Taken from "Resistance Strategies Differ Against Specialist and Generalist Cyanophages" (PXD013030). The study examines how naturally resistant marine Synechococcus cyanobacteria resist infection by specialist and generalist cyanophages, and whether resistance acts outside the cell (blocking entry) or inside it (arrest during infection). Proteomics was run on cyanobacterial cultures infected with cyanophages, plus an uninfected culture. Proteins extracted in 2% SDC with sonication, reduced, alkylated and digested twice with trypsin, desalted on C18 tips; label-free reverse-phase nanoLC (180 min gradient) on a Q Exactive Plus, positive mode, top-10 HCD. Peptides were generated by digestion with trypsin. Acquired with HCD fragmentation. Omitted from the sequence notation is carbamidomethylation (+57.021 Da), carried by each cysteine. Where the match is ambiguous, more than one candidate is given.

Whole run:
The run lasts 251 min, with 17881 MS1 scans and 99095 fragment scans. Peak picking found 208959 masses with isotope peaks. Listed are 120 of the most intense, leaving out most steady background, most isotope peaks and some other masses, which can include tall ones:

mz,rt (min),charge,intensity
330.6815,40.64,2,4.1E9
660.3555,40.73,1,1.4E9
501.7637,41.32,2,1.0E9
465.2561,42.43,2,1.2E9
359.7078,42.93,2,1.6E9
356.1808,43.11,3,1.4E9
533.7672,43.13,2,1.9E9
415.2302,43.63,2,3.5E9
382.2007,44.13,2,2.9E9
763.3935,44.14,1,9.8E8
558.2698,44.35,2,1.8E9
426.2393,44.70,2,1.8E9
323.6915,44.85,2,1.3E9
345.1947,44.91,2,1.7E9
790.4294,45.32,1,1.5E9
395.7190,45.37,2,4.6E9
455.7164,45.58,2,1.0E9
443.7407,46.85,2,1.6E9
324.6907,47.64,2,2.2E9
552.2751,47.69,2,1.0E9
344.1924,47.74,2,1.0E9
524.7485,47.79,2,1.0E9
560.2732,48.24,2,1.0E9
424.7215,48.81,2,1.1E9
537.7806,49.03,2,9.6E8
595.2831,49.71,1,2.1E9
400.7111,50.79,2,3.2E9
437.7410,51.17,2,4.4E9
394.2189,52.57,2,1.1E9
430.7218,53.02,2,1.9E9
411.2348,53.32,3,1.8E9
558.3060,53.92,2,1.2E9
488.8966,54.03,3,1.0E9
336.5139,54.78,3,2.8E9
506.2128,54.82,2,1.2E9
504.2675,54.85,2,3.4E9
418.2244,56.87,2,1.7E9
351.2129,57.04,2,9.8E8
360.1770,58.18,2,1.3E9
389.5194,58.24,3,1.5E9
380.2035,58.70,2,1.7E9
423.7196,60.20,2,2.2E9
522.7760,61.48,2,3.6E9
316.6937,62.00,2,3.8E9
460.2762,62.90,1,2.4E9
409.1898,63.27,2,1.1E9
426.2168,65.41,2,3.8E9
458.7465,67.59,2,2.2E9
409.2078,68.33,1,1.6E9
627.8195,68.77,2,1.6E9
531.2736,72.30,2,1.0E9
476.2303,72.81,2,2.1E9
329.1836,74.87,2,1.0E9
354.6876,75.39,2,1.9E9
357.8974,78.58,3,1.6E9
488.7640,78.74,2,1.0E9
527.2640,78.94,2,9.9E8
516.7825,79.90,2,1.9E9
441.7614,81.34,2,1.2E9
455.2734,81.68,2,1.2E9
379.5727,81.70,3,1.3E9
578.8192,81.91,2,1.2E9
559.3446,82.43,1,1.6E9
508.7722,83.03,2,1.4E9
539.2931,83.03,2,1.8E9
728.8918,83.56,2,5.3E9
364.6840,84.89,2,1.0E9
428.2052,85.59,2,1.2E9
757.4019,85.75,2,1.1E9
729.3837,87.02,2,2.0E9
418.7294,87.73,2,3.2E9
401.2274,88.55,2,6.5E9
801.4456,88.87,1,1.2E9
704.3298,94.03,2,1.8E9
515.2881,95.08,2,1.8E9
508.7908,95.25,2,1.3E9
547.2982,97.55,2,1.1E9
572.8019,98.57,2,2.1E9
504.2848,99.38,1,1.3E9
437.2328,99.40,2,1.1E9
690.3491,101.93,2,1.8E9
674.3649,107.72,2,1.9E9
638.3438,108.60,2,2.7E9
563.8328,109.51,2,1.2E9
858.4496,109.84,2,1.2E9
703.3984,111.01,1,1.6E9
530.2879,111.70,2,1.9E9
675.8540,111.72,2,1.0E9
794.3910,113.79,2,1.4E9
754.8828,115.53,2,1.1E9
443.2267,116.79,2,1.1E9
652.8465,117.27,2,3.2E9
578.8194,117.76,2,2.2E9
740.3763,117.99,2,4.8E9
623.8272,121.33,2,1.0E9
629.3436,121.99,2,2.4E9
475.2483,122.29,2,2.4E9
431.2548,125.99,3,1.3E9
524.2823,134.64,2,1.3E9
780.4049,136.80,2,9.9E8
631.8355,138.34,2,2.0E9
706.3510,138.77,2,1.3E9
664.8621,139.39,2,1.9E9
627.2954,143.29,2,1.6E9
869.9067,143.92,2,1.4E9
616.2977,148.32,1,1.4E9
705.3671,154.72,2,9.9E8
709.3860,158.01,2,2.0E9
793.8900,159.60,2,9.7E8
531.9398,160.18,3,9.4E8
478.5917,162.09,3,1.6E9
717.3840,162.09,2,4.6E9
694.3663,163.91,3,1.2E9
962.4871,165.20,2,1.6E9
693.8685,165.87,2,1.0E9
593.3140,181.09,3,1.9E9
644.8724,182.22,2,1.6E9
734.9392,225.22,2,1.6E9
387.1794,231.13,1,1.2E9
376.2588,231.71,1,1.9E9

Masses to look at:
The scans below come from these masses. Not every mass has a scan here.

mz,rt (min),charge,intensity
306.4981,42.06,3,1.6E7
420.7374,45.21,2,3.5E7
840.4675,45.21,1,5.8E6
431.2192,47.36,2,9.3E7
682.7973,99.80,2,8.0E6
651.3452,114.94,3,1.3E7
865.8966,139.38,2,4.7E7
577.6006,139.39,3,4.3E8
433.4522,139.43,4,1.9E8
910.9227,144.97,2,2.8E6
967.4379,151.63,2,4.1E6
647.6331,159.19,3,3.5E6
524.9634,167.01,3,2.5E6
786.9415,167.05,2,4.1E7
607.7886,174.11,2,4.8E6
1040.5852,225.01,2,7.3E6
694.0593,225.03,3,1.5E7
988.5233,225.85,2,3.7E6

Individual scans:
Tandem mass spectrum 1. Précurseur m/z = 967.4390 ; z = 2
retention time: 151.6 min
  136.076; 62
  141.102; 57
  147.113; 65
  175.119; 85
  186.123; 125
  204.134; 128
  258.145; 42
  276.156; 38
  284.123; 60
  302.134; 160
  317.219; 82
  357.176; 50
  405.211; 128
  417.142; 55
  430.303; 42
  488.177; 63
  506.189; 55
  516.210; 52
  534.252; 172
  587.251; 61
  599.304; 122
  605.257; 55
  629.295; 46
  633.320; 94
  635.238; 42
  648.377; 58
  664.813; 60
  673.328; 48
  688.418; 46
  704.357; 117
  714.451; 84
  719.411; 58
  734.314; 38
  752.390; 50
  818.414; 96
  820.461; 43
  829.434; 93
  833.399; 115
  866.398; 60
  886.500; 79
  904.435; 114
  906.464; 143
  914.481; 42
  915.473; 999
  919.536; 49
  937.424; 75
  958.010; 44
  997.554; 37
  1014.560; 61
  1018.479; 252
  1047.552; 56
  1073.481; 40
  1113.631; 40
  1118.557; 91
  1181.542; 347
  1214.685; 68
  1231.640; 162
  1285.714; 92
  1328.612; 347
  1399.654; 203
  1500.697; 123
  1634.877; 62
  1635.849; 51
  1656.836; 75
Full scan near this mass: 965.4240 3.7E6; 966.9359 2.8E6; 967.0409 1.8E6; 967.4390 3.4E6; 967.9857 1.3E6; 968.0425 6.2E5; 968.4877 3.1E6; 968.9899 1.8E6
Labelled peaks:
m/z 136.08: Y immonium
m/z 147.11: y1
m/z 186.12: y2-H2O
m/z 204.13: y2
m/z 284.12: b3-H2O
m/z 302.13: b3
m/z 357.18: internal-AVEG
m/z 405.21: y5
m/z 516.21: b5-H2O
m/z 534.25: y6
m/z 587.25: b6-H2O
m/z 605.26: b6
m/z 633.32: y7
m/z 664.81: y13^2
m/z 704.36: y8
m/z 734.31: b7-H2O
m/z 833.40: y9
m/z 904.44: y10
m/z 1018.48: y11
m/z 1181.54: y12
m/z 1328.61: y13
m/z 1399.65: y14
m/z 1500.70: y15
ID: VSDMTAFYNAEAVEGGSGK selected as M+1 - confident, 99%

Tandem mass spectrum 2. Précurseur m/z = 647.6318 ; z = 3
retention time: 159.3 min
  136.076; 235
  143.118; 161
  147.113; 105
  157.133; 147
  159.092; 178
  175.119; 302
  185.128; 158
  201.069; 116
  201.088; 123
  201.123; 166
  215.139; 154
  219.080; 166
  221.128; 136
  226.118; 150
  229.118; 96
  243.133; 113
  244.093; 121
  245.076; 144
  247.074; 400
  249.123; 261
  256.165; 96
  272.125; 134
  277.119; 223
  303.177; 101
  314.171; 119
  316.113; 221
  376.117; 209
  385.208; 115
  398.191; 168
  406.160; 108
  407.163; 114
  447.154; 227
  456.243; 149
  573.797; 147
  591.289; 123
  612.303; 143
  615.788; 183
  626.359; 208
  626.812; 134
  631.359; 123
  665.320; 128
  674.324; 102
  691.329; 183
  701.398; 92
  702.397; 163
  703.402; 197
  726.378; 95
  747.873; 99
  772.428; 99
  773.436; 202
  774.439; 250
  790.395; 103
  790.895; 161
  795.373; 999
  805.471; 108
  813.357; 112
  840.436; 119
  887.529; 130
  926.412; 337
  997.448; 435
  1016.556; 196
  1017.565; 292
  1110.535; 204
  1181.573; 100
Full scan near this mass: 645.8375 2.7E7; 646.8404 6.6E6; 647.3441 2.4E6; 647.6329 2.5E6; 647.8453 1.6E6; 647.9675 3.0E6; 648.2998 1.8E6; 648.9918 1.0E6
Labelled peaks:
m/z 175.12: y1
m/z 219.08: a2
m/z 247.07: b2
m/z 256.17: internal-AAL
m/z 272.13: internal-EAA
m/z 303.18: y2
m/z 314.17: internal-EAI
m/z 316.11: internal-DEA
m/z 376.12: b3
m/z 385.21: internal-AIEA
m/z 398.19: y6^2
m/z 447.15: b4
m/z 591.29: y10^2
m/z 626.81: y11^2
m/z 691.33: y12^2
m/z 747.87: y13^2
m/z 795.37: y6
m/z 926.41: y7
m/z 997.45: y8
m/z 1110.54: y9
m/z 1181.57: y10
ID: MDEAIEAALAMPEHEQR - confident, 99%

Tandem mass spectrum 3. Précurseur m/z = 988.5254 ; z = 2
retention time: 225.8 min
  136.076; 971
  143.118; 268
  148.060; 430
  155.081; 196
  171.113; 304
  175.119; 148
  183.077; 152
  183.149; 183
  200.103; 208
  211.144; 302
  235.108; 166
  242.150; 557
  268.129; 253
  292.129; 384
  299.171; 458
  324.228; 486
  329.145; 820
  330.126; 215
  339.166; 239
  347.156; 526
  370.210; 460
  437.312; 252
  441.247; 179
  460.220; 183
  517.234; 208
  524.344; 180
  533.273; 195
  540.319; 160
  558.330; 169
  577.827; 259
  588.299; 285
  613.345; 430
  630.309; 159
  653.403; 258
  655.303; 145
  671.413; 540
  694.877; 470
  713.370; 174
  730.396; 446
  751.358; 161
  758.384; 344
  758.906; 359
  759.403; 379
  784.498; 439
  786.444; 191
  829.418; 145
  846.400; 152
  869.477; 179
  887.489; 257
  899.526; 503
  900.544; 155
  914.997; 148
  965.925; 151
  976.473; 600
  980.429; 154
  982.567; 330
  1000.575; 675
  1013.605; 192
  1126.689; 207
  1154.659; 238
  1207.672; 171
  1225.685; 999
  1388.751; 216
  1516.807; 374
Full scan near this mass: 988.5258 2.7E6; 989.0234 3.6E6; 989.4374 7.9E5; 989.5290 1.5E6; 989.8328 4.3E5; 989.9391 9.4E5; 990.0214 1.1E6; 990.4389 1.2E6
Labelled peaks:
m/z 136.08: Y immonium
m/z 143.12: internal-GL-CO
m/z 148.06: y1
m/z 155.08: internal-PG
m/z 171.11: internal-GL
m/z 183.15: a2
m/z 200.10: internal-QA
m/z 211.14: b2
m/z 235.11: internal-SF
m/z 242.15: internal-LQ
m/z 292.13: internal-GAY
m/z 299.17: internal-GLQ
m/z 324.23: b3
m/z 329.15: y3-H2O
m/z 330.13: y3-NH3
m/z 347.16: y3
m/z 370.21: internal-AGLQ
m/z 437.31: b4
m/z 460.22: internal-PGAYA
m/z 524.34: b5
m/z 558.33: internal-PILSF
m/z 588.30: y6
m/z 653.40: b6-H2O
m/z 671.41: b6
m/z 751.36: y7
m/z 784.50: b7
m/z 899.53: b8
m/z 976.47: y10
m/z 982.57: b9-H2O
m/z 1000.58: b9
m/z 1207.67: b12-H2O
m/z 1225.69: b12
m/z 1388.75: b13
m/z 1516.81: b15
ID: LPILSFIDTPGAYAGLQAE - probable, 95%

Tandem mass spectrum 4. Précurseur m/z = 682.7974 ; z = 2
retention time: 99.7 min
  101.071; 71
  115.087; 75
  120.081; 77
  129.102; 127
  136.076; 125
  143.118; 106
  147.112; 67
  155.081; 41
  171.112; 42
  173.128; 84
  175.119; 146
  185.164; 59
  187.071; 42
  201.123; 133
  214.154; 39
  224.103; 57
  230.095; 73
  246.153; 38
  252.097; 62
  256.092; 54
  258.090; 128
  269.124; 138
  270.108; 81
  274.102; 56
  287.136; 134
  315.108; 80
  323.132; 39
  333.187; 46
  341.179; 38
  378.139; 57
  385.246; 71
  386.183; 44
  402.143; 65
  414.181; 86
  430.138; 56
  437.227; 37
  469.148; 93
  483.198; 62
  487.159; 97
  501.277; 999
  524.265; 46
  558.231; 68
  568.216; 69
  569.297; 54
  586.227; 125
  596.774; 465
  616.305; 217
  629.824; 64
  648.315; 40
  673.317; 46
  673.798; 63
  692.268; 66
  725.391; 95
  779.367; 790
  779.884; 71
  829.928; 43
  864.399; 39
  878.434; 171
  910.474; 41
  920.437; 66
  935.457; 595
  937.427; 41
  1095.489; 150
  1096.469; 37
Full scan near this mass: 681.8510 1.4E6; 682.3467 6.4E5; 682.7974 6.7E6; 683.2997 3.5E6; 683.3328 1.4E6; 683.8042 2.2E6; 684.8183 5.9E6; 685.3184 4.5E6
Labelled peaks:
m/z 136.08: Y immonium
m/z 155.08: internal-GP
m/z 175.12: y1
m/z 230.10: internal-PC-CO
m/z 246.15: y2
m/z 252.10: b3-H2O
m/z 258.09: internal-PC
m/z 270.11: b3
m/z 333.19: y3
m/z 402.14: a4
m/z 414.18: internal-PCGV
m/z 430.14: b4
m/z 469.15: b5-H2O
m/z 487.16: b5
m/z 501.28: y5
m/z 558.23: a6
m/z 568.22: b6-H2O
m/z 586.23: b6
m/z 596.77: y11^2
m/z 616.31: y6
m/z 673.80: parent-H2O^2
m/z 692.27: internal-PCGVYD
m/z 779.37: y7
m/z 878.43: y8
m/z 935.46: y9
m/z 1095.49: y10
ID: DGPCGVYDPASAR - confident, 99%

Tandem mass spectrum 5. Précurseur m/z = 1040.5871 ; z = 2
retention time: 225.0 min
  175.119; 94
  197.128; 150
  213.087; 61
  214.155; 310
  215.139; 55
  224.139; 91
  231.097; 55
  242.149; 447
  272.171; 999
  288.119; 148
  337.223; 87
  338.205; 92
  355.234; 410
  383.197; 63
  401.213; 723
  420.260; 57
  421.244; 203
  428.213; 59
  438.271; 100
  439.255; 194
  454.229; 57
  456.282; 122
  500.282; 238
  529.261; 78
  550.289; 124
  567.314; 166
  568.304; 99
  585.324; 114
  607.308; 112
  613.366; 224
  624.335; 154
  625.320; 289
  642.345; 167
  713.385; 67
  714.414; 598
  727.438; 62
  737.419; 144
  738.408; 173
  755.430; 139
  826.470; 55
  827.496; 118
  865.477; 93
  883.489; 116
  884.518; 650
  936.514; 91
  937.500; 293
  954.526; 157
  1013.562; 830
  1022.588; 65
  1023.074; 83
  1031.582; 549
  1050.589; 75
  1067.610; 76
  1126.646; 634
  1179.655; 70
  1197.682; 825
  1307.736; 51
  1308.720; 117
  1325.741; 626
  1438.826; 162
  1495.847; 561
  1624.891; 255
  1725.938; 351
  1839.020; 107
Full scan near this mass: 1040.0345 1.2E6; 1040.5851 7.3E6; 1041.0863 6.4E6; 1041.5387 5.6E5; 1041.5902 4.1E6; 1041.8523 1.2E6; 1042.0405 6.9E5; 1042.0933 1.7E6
Labelled peaks:
m/z 175.12: y1
m/z 197.13: internal-LT-H2O
m/z 213.09: internal-TE-H2O
m/z 214.16: a2
m/z 215.14: internal-LT
m/z 224.14: b2-H2O
m/z 231.10: internal-TE
m/z 242.15: b2
m/z 272.17: y2
m/z 288.12: internal-TEG
m/z 337.22: b3-H2O
m/z 338.21: b3-NH3
m/z 355.23: b3
m/z 401.21: y3
m/z 428.21: internal-EGLQ
m/z 438.27: b4-H2O
m/z 439.26: b4-NH3
m/z 456.28: b4
m/z 500.28: y4
m/z 567.31: b5-H2O
m/z 585.32: b5
m/z 613.37: y5
m/z 624.34: b6-H2O
m/z 625.32: b6-NH3
m/z 642.35: b6
m/z 714.41: y6
m/z 727.44: a7
m/z 737.42: b7-H2O
m/z 738.41: b7-NH3
m/z 755.43: b7
m/z 827.50: y7
m/z 865.48: b8-H2O
m/z 883.49: b8
m/z 884.52: y8
m/z 936.51: b9-H2O
m/z 937.50: b9-NH3
m/z 954.53: b9
m/z 1013.56: y9
m/z 1031.58: parent-H2O^2
m/z 1050.59: b10-NH3
m/z 1067.61: b10
m/z 1126.65: y10
m/z 1197.68: y11
m/z 1307.74: y12-H2O
m/z 1308.72: y12-NH3
m/z 1325.74: y12
m/z 1438.83: y13
m/z 1495.85: y14
m/z 1624.89: y15
m/z 1725.94: y16
m/z 1839.02: y17
ID: QLLTEGLQAIEGITLVEPR - confident, 99%

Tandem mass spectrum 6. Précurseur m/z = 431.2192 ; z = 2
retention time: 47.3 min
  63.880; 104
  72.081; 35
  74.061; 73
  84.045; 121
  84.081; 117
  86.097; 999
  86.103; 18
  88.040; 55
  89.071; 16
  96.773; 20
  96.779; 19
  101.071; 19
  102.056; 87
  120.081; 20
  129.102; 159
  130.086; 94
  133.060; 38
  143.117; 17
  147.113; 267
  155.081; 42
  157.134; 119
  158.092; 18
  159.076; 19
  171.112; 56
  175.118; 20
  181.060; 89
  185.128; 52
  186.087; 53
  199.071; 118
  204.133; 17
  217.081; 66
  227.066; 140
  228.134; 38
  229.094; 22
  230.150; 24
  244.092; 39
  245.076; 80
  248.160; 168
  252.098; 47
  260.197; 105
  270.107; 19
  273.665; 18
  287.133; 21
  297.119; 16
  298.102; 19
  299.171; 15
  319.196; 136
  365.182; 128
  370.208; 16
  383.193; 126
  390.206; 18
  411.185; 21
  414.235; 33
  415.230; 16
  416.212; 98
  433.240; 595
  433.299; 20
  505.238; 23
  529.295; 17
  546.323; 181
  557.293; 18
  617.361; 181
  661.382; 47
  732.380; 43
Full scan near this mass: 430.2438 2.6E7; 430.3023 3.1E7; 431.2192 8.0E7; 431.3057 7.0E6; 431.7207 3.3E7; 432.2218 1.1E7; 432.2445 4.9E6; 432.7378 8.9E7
Labelled peaks:
m/z 74.06: T immonium
m/z 84.05: E-H2O immonium
m/z 84.08: K-NH3 immonium
m/z 86.10: L/I immonium
m/z 88.04: D immonium
m/z 102.06: a1
m/z 129.10: y1-H2O
m/z 130.09: y1-NH3
m/z 147.11: y1
m/z 157.13: internal-AI-CO
m/z 158.09: internal-NA-CO
m/z 185.13: internal-AI
m/z 186.09: internal-NA
m/z 217.08: a2
m/z 227.07: b2-H2O
m/z 228.13: internal-IN
m/z 230.15: y2-H2O
m/z 245.08: b2
m/z 248.16: y2
m/z 273.67: y5^2
m/z 287.13: internal-NAT
m/z 298.10: b3-H2O
m/z 299.17: internal-AIN
m/z 319.20: y3
m/z 370.21: internal-AINA
m/z 411.19: b4-H2O
m/z 415.23: y4-H2O
m/z 416.21: y4-NH3
m/z 433.24: y4
m/z 529.30: y5-NH3
m/z 546.32: y5
m/z 617.36: y6
ID: EDAINATK - likely, 75%; EDALNATK - unlikely, 25%

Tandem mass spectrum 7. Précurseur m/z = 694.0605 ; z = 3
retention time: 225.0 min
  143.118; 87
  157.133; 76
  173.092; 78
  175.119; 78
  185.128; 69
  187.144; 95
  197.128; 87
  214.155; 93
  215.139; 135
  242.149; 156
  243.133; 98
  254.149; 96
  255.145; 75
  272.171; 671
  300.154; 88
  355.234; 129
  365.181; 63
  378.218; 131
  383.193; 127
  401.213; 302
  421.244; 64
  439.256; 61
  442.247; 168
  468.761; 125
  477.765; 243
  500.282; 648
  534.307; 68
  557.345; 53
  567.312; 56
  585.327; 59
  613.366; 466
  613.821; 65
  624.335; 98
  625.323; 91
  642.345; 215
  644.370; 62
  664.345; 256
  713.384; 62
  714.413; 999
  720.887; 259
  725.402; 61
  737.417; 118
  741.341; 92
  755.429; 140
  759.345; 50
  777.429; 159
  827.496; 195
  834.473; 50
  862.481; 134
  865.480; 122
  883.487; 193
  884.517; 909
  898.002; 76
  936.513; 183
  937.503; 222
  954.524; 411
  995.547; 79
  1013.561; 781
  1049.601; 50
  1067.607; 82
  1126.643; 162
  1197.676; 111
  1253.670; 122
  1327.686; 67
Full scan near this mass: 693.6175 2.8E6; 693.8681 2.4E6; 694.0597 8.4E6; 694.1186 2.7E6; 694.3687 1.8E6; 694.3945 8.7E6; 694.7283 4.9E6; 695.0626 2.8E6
The same neutral mass as scan 5, in a different charge state and at about the same time. Recurring here: that scan's y4, y5, y6, y7, y8, y9, y10 and y11.
Labelled peaks:
m/z 157.13: internal-AI-CO
m/z 175.12: y1
m/z 185.13: internal-AI
m/z 187.14: internal-LT-CO
m/z 197.13: internal-LT-H2O
m/z 214.16: a2
m/z 215.14: internal-LT
m/z 242.15: b2
m/z 243.13: internal-IE
m/z 255.15: y2-NH3
m/z 272.17: y2
m/z 300.15: internal-EGL
m/z 355.23: b3
m/z 401.21: y3
m/z 439.26: b4-NH3
m/z 500.28: y4
m/z 567.31: b5-H2O
m/z 585.33: b5
m/z 613.37: y5
m/z 624.34: b6-H2O
m/z 625.32: b6-NH3
m/z 642.35: b6
m/z 714.41: y6
m/z 737.42: b7-H2O
m/z 755.43: b7
m/z 827.50: y7
m/z 865.48: b8-H2O
m/z 883.49: b8
m/z 884.52: y8
m/z 936.51: b9-H2O
m/z 937.50: b9-NH3
m/z 954.52: b9
m/z 995.55: y9-H2O
m/z 1013.56: y9
m/z 1049.60: b10-H2O
m/z 1067.61: b10
m/z 1126.64: y10
m/z 1197.68: y11
m/z 1253.67: b12
ID: QLLTEGLQAIEGITLVEPR - confident, 99%

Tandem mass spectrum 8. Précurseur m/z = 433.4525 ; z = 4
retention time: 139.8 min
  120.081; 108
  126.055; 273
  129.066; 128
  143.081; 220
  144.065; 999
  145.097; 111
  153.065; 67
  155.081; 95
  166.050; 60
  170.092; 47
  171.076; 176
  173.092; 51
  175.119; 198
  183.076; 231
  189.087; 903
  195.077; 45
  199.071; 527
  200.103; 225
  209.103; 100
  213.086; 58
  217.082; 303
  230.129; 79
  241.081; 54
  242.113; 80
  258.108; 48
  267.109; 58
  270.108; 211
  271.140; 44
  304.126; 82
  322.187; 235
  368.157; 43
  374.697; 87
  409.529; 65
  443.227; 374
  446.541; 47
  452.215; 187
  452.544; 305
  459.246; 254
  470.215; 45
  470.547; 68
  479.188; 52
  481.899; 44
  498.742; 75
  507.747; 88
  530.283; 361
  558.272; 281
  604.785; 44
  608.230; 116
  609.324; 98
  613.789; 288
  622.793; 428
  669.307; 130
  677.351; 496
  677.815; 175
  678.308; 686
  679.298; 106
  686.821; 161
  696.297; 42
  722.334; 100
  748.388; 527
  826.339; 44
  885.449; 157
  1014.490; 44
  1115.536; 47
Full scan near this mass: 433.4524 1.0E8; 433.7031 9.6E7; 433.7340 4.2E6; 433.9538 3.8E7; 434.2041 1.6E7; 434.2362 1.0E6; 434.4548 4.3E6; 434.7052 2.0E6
Labelled peaks:
m/z 120.08: F immonium
m/z 143.08: internal-AA
m/z 145.10: internal-TA-CO
m/z 155.08: internal-TA-H2O
m/z 173.09: internal-TA
m/z 175.12: y1
m/z 189.09: a2
m/z 199.07: b2-H2O
m/z 200.10: internal-AQ
m/z 209.10: internal-HA
m/z 217.08: b2
m/z 230.13: y3^2
m/z 258.11: internal-QE
m/z 267.11: internal-EH
m/z 270.11: b3-H2O
m/z 271.14: internal-AAQ
m/z 322.19: y2
m/z 368.16: internal-TEH
m/z 374.70: y6^2
m/z 443.23: y7^2
m/z 459.25: y3
m/z 481.90: y12^3
m/z 498.74: y8-H2O^2
m/z 507.75: y8^2
m/z 530.28: y4
m/z 558.27: y9^2
m/z 613.79: y10-H2O^2
m/z 622.79: y10^2
m/z 677.35: y5
m/z 677.82: y11-H2O^2
m/z 678.31: y11-NH3^2
m/z 686.82: y11^2
m/z 696.30: b13-H2O^2
m/z 722.33: y12^2
m/z 748.39: y6
m/z 885.45: y7
m/z 1014.49: y8
m/z 1115.54: y9
ID: DTAAQETEHAFAHFR - confident, 99%

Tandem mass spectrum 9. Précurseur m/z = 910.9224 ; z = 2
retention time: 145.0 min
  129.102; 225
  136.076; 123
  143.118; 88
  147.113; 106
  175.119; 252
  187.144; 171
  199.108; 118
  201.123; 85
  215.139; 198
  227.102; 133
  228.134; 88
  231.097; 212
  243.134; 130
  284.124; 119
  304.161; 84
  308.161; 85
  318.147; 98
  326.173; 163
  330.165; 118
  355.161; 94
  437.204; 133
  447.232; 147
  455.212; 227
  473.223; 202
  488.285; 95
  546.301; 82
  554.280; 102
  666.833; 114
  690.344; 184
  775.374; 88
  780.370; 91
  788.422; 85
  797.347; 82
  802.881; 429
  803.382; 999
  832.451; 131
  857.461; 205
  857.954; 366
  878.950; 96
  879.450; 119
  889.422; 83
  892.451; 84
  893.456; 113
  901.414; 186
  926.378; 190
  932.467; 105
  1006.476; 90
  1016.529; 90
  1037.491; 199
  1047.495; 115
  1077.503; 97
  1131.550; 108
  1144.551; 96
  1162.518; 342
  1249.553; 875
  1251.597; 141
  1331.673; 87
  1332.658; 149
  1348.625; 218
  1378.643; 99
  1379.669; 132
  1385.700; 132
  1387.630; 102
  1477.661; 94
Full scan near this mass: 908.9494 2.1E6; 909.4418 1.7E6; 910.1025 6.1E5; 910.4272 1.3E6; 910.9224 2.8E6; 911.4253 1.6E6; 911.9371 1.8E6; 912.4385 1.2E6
Labelled peaks:
m/z 175.12: y1
m/z 215.14: a2
m/z 243.13: b2
m/z 304.16: y2
m/z 326.17: b3-H2O
m/z 330.17: internal-TEV
m/z 455.21: b4-H2O
m/z 473.22: b4
m/z 488.29: y4
m/z 554.28: b5-H2O
m/z 690.34: y6
m/z 932.47: y8
m/z 1047.50: y9
m/z 1162.52: y10
m/z 1249.55: y11
m/z 1348.63: y12
m/z 1477.66: y13
ID: ELTEVSN[Deamidated]DEISDAIER - confident, 99%

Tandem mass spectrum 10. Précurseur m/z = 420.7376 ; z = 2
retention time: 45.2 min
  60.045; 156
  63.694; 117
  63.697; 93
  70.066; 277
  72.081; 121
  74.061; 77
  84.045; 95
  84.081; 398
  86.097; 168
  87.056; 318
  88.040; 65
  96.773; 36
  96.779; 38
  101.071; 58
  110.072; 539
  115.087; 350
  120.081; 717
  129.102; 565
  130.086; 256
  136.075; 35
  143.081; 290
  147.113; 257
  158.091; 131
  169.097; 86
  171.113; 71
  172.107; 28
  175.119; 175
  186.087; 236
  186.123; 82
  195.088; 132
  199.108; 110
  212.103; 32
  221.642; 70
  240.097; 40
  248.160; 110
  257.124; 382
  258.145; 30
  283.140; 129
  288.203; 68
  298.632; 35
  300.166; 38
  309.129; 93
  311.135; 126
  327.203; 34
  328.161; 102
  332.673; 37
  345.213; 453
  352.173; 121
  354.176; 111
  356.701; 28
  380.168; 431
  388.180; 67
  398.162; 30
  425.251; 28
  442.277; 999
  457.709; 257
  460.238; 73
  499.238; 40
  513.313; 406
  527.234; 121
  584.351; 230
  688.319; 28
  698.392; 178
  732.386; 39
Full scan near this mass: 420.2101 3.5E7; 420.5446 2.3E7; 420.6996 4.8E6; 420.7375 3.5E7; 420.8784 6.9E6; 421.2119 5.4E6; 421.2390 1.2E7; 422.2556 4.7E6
Labelled peaks:
m/z 70.07: P immonium
m/z 72.08: V immonium
m/z 87.06: N immonium
m/z 115.09: a2
m/z 143.08: b2
m/z 158.09: y1-NH3
m/z 175.12: y1
m/z 221.64: y4^2
m/z 240.10: b3-NH3
m/z 257.12: b3
m/z 300.17: a4
m/z 311.14: b4-NH3
m/z 328.16: b4
m/z 354.18: internal-NAAP
m/z 425.25: y4-NH3
m/z 442.28: y4
m/z 513.31: y5
m/z 584.35: y6
m/z 698.39: y7
ID: AANAAPVAR - confident, 99%

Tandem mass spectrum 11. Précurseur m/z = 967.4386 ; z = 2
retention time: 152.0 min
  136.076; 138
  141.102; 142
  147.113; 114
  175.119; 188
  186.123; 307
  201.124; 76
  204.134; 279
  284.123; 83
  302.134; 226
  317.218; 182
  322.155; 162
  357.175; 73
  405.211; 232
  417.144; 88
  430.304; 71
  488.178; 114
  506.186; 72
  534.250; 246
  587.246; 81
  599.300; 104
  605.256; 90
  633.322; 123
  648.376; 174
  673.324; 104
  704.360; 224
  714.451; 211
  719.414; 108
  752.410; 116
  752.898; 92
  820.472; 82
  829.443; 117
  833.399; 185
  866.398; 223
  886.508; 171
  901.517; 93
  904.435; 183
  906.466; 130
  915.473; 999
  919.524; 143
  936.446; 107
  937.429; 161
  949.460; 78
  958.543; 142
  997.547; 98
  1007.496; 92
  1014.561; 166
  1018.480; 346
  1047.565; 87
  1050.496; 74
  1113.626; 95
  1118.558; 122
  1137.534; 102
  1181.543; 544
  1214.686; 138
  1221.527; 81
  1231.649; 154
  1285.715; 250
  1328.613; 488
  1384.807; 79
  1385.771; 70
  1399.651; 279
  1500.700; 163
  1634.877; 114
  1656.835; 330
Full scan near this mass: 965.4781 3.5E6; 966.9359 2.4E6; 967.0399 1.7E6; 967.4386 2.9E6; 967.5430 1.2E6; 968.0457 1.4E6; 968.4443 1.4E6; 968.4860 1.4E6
Labelled peaks:
m/z 136.08: Y immonium
m/z 147.11: y1
m/z 186.12: y2-H2O
m/z 204.13: y2
m/z 284.12: b3-H2O
m/z 302.13: b3
m/z 357.18: internal-AVEG
m/z 405.21: y5
m/z 534.25: y6
m/z 587.25: b6-H2O
m/z 605.26: b6
m/z 633.32: y7
m/z 704.36: y8
m/z 833.40: y9
m/z 904.44: y10
m/z 1018.48: y11
m/z 1181.54: y12
m/z 1328.61: y13
m/z 1399.65: y14
m/z 1500.70: y15
ID: VSDMTAFYNAEAVEGGSGK selected as M+1 - confident, 99%

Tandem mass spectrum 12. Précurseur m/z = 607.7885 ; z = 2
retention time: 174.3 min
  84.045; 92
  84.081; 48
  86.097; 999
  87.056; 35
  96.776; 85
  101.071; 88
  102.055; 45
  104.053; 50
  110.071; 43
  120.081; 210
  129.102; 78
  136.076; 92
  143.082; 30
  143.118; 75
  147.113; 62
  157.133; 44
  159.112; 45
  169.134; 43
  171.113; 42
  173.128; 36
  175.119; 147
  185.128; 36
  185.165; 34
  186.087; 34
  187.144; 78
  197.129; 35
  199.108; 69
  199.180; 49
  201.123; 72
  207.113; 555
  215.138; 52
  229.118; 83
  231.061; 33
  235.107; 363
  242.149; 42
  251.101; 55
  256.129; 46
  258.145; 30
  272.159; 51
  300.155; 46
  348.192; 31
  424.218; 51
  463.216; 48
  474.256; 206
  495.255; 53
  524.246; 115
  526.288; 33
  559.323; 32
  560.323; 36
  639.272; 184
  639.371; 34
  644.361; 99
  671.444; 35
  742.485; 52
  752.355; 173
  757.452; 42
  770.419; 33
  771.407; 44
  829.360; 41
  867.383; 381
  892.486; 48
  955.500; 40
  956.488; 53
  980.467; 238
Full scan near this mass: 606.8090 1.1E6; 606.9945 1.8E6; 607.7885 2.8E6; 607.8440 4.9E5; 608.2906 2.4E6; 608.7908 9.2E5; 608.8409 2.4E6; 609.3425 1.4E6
Labelled peaks:
m/z 86.10: L/I immonium
m/z 120.08: F immonium
m/z 175.12: y1
m/z 201.12: internal-ID-CO
m/z 207.11: a2
m/z 229.12: internal-ID
m/z 235.11: b2
m/z 348.19: b3
m/z 463.22: b4
m/z 524.25: y4
m/z 639.27: y5
m/z 752.36: y6
m/z 867.38: y7
m/z 980.47: y8
ID: SFIDIDSFDR - confident, 99%

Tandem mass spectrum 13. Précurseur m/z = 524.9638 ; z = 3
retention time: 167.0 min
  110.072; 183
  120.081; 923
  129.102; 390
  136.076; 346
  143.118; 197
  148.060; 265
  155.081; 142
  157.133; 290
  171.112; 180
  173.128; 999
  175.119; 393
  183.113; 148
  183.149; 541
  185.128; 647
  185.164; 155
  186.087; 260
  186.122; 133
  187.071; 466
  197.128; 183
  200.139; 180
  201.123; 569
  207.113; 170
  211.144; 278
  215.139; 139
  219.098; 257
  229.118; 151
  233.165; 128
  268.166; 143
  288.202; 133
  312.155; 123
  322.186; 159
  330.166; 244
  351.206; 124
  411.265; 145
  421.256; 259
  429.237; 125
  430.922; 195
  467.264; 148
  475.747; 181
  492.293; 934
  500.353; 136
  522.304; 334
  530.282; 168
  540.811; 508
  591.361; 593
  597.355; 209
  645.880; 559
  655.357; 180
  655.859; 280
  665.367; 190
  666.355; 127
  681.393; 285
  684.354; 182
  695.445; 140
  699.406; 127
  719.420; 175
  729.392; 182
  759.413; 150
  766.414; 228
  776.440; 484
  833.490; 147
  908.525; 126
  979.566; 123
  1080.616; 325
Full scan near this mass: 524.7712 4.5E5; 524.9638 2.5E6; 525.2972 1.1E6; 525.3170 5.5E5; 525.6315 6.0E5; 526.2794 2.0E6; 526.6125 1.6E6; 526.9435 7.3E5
Labelled peaks:
m/z 120.08: F immonium
m/z 143.12: internal-GI-CO
m/z 155.08: internal-PG
m/z 171.11: internal-GI
m/z 173.13: a2
m/z 175.12: y1
m/z 183.11: b2-H2O
m/z 186.09: internal-GQ
m/z 201.12: b2
m/z 229.12: internal-VE
m/z 268.17: internal-PGI
m/z 312.16: b3-H2O
m/z 322.19: y2
m/z 330.17: b3
m/z 421.26: y3
m/z 429.24: b4
m/z 492.29: y4
m/z 522.30: y10^2
m/z 530.28: b5
m/z 591.36: y5
m/z 684.35: b7
m/z 719.42: y6
m/z 759.41: y7-NH3
m/z 776.44: y7
ID: TVEVTPGIGQVAVFR - confident, 99%

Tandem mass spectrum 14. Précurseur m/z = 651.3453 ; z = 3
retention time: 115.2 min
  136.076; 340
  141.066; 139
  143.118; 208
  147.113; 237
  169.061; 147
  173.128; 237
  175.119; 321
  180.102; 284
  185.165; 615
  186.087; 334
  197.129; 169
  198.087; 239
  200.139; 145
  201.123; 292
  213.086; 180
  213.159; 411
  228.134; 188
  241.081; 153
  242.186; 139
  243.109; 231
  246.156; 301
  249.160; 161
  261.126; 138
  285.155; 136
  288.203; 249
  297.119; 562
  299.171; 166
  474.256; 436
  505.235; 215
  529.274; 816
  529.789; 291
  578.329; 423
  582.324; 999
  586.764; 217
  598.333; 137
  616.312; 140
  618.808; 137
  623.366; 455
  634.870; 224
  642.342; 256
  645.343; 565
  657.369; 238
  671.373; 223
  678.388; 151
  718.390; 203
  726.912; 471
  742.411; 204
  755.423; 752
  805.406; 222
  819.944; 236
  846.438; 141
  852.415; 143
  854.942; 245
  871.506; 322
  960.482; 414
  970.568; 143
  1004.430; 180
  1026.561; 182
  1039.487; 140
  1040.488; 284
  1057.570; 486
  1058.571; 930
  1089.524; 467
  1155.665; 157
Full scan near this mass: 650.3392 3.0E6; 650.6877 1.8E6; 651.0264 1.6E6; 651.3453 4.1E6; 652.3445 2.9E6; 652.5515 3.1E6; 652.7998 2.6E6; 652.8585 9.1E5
Labelled peaks:
m/z 169.06: b2-NH3
m/z 175.12: y1
m/z 186.09: b2
m/z 246.16: y2
m/z 285.16: internal-GQV
m/z 297.12: b3-NH3
m/z 299.17: internal-LGQ
m/z 529.27: y5
m/z 578.33: y11^2
m/z 582.32: internal-PSLGQV
m/z 634.87: y12^2
m/z 645.34: parent-H2O^3
m/z 657.37: y6
m/z 678.39: y13^2
m/z 726.91: y14^2
m/z 755.42: y15^2
m/z 819.94: y16^2
m/z 871.51: y8
m/z 970.57: y9
ID: QGQEGPSLGQVTLKPGEAR - confident, 99%

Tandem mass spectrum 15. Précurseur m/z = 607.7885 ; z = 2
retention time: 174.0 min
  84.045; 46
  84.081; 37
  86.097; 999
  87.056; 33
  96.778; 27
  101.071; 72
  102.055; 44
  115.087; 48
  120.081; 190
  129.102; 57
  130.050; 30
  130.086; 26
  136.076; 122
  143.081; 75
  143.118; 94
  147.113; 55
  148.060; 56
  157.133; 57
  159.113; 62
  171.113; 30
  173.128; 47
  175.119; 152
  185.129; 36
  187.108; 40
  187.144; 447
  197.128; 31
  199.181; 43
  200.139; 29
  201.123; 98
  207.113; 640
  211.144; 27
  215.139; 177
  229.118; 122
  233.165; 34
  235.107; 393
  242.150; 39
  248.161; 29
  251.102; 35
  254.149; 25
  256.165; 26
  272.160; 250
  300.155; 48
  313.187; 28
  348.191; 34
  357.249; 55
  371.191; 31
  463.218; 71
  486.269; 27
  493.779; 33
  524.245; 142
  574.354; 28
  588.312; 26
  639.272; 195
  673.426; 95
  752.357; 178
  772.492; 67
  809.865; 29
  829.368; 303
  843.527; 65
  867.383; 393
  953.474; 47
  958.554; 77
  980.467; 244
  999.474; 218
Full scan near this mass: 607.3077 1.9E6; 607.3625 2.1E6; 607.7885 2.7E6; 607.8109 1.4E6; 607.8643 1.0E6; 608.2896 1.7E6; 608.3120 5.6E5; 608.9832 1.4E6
The same precursor as scan 12 and at about the same time. The peaks in common include that scan's b3, b4, y1, y4, y5, y6, y7 and y8.
Labelled peaks:
m/z 86.10: L/I immonium
m/z 120.08: F immonium
m/z 175.12: y1
m/z 201.12: internal-ID-CO
m/z 207.11: a2
m/z 229.12: internal-ID
m/z 235.11: b2
m/z 348.19: b3
m/z 463.22: b4
m/z 524.25: y4
m/z 639.27: y5
m/z 752.36: y6
m/z 867.38: y7
m/z 980.47: y8
ID: SFIDIDSFDR - confident, 99%

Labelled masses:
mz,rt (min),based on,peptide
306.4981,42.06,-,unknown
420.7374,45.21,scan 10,AANAAPVAR
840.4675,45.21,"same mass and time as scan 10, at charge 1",AANAAPVAR
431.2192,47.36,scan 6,EDAINATK (I or L uncertain)
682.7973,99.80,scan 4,DGPCGVYDPASAR
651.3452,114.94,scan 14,QGQEGPSLGQVTLKPGEAR
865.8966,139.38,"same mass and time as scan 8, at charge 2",DTAAQETEHAFAHFR
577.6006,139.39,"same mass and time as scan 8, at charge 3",DTAAQETEHAFAHFR
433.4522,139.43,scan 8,DTAAQETEHAFAHFR
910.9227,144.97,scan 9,ELTEVSN[Deamidated]DEISDAIER
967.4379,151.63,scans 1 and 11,VSDMTAFYNAEAVEGGSGK selected as M+1
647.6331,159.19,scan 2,MDEAIEAALAMPEHEQR
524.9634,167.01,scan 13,TVEVTPGIGQVAVFR
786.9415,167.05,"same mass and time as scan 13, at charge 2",TVEVTPGIGQVAVFR
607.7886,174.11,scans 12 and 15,SFIDIDSFDR
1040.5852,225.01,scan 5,QLLTEGLQAIEGITLVEPR
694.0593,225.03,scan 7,QLLTEGLQAIEGITLVEPR
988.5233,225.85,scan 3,LPILSFIDTPGAYAGLQAE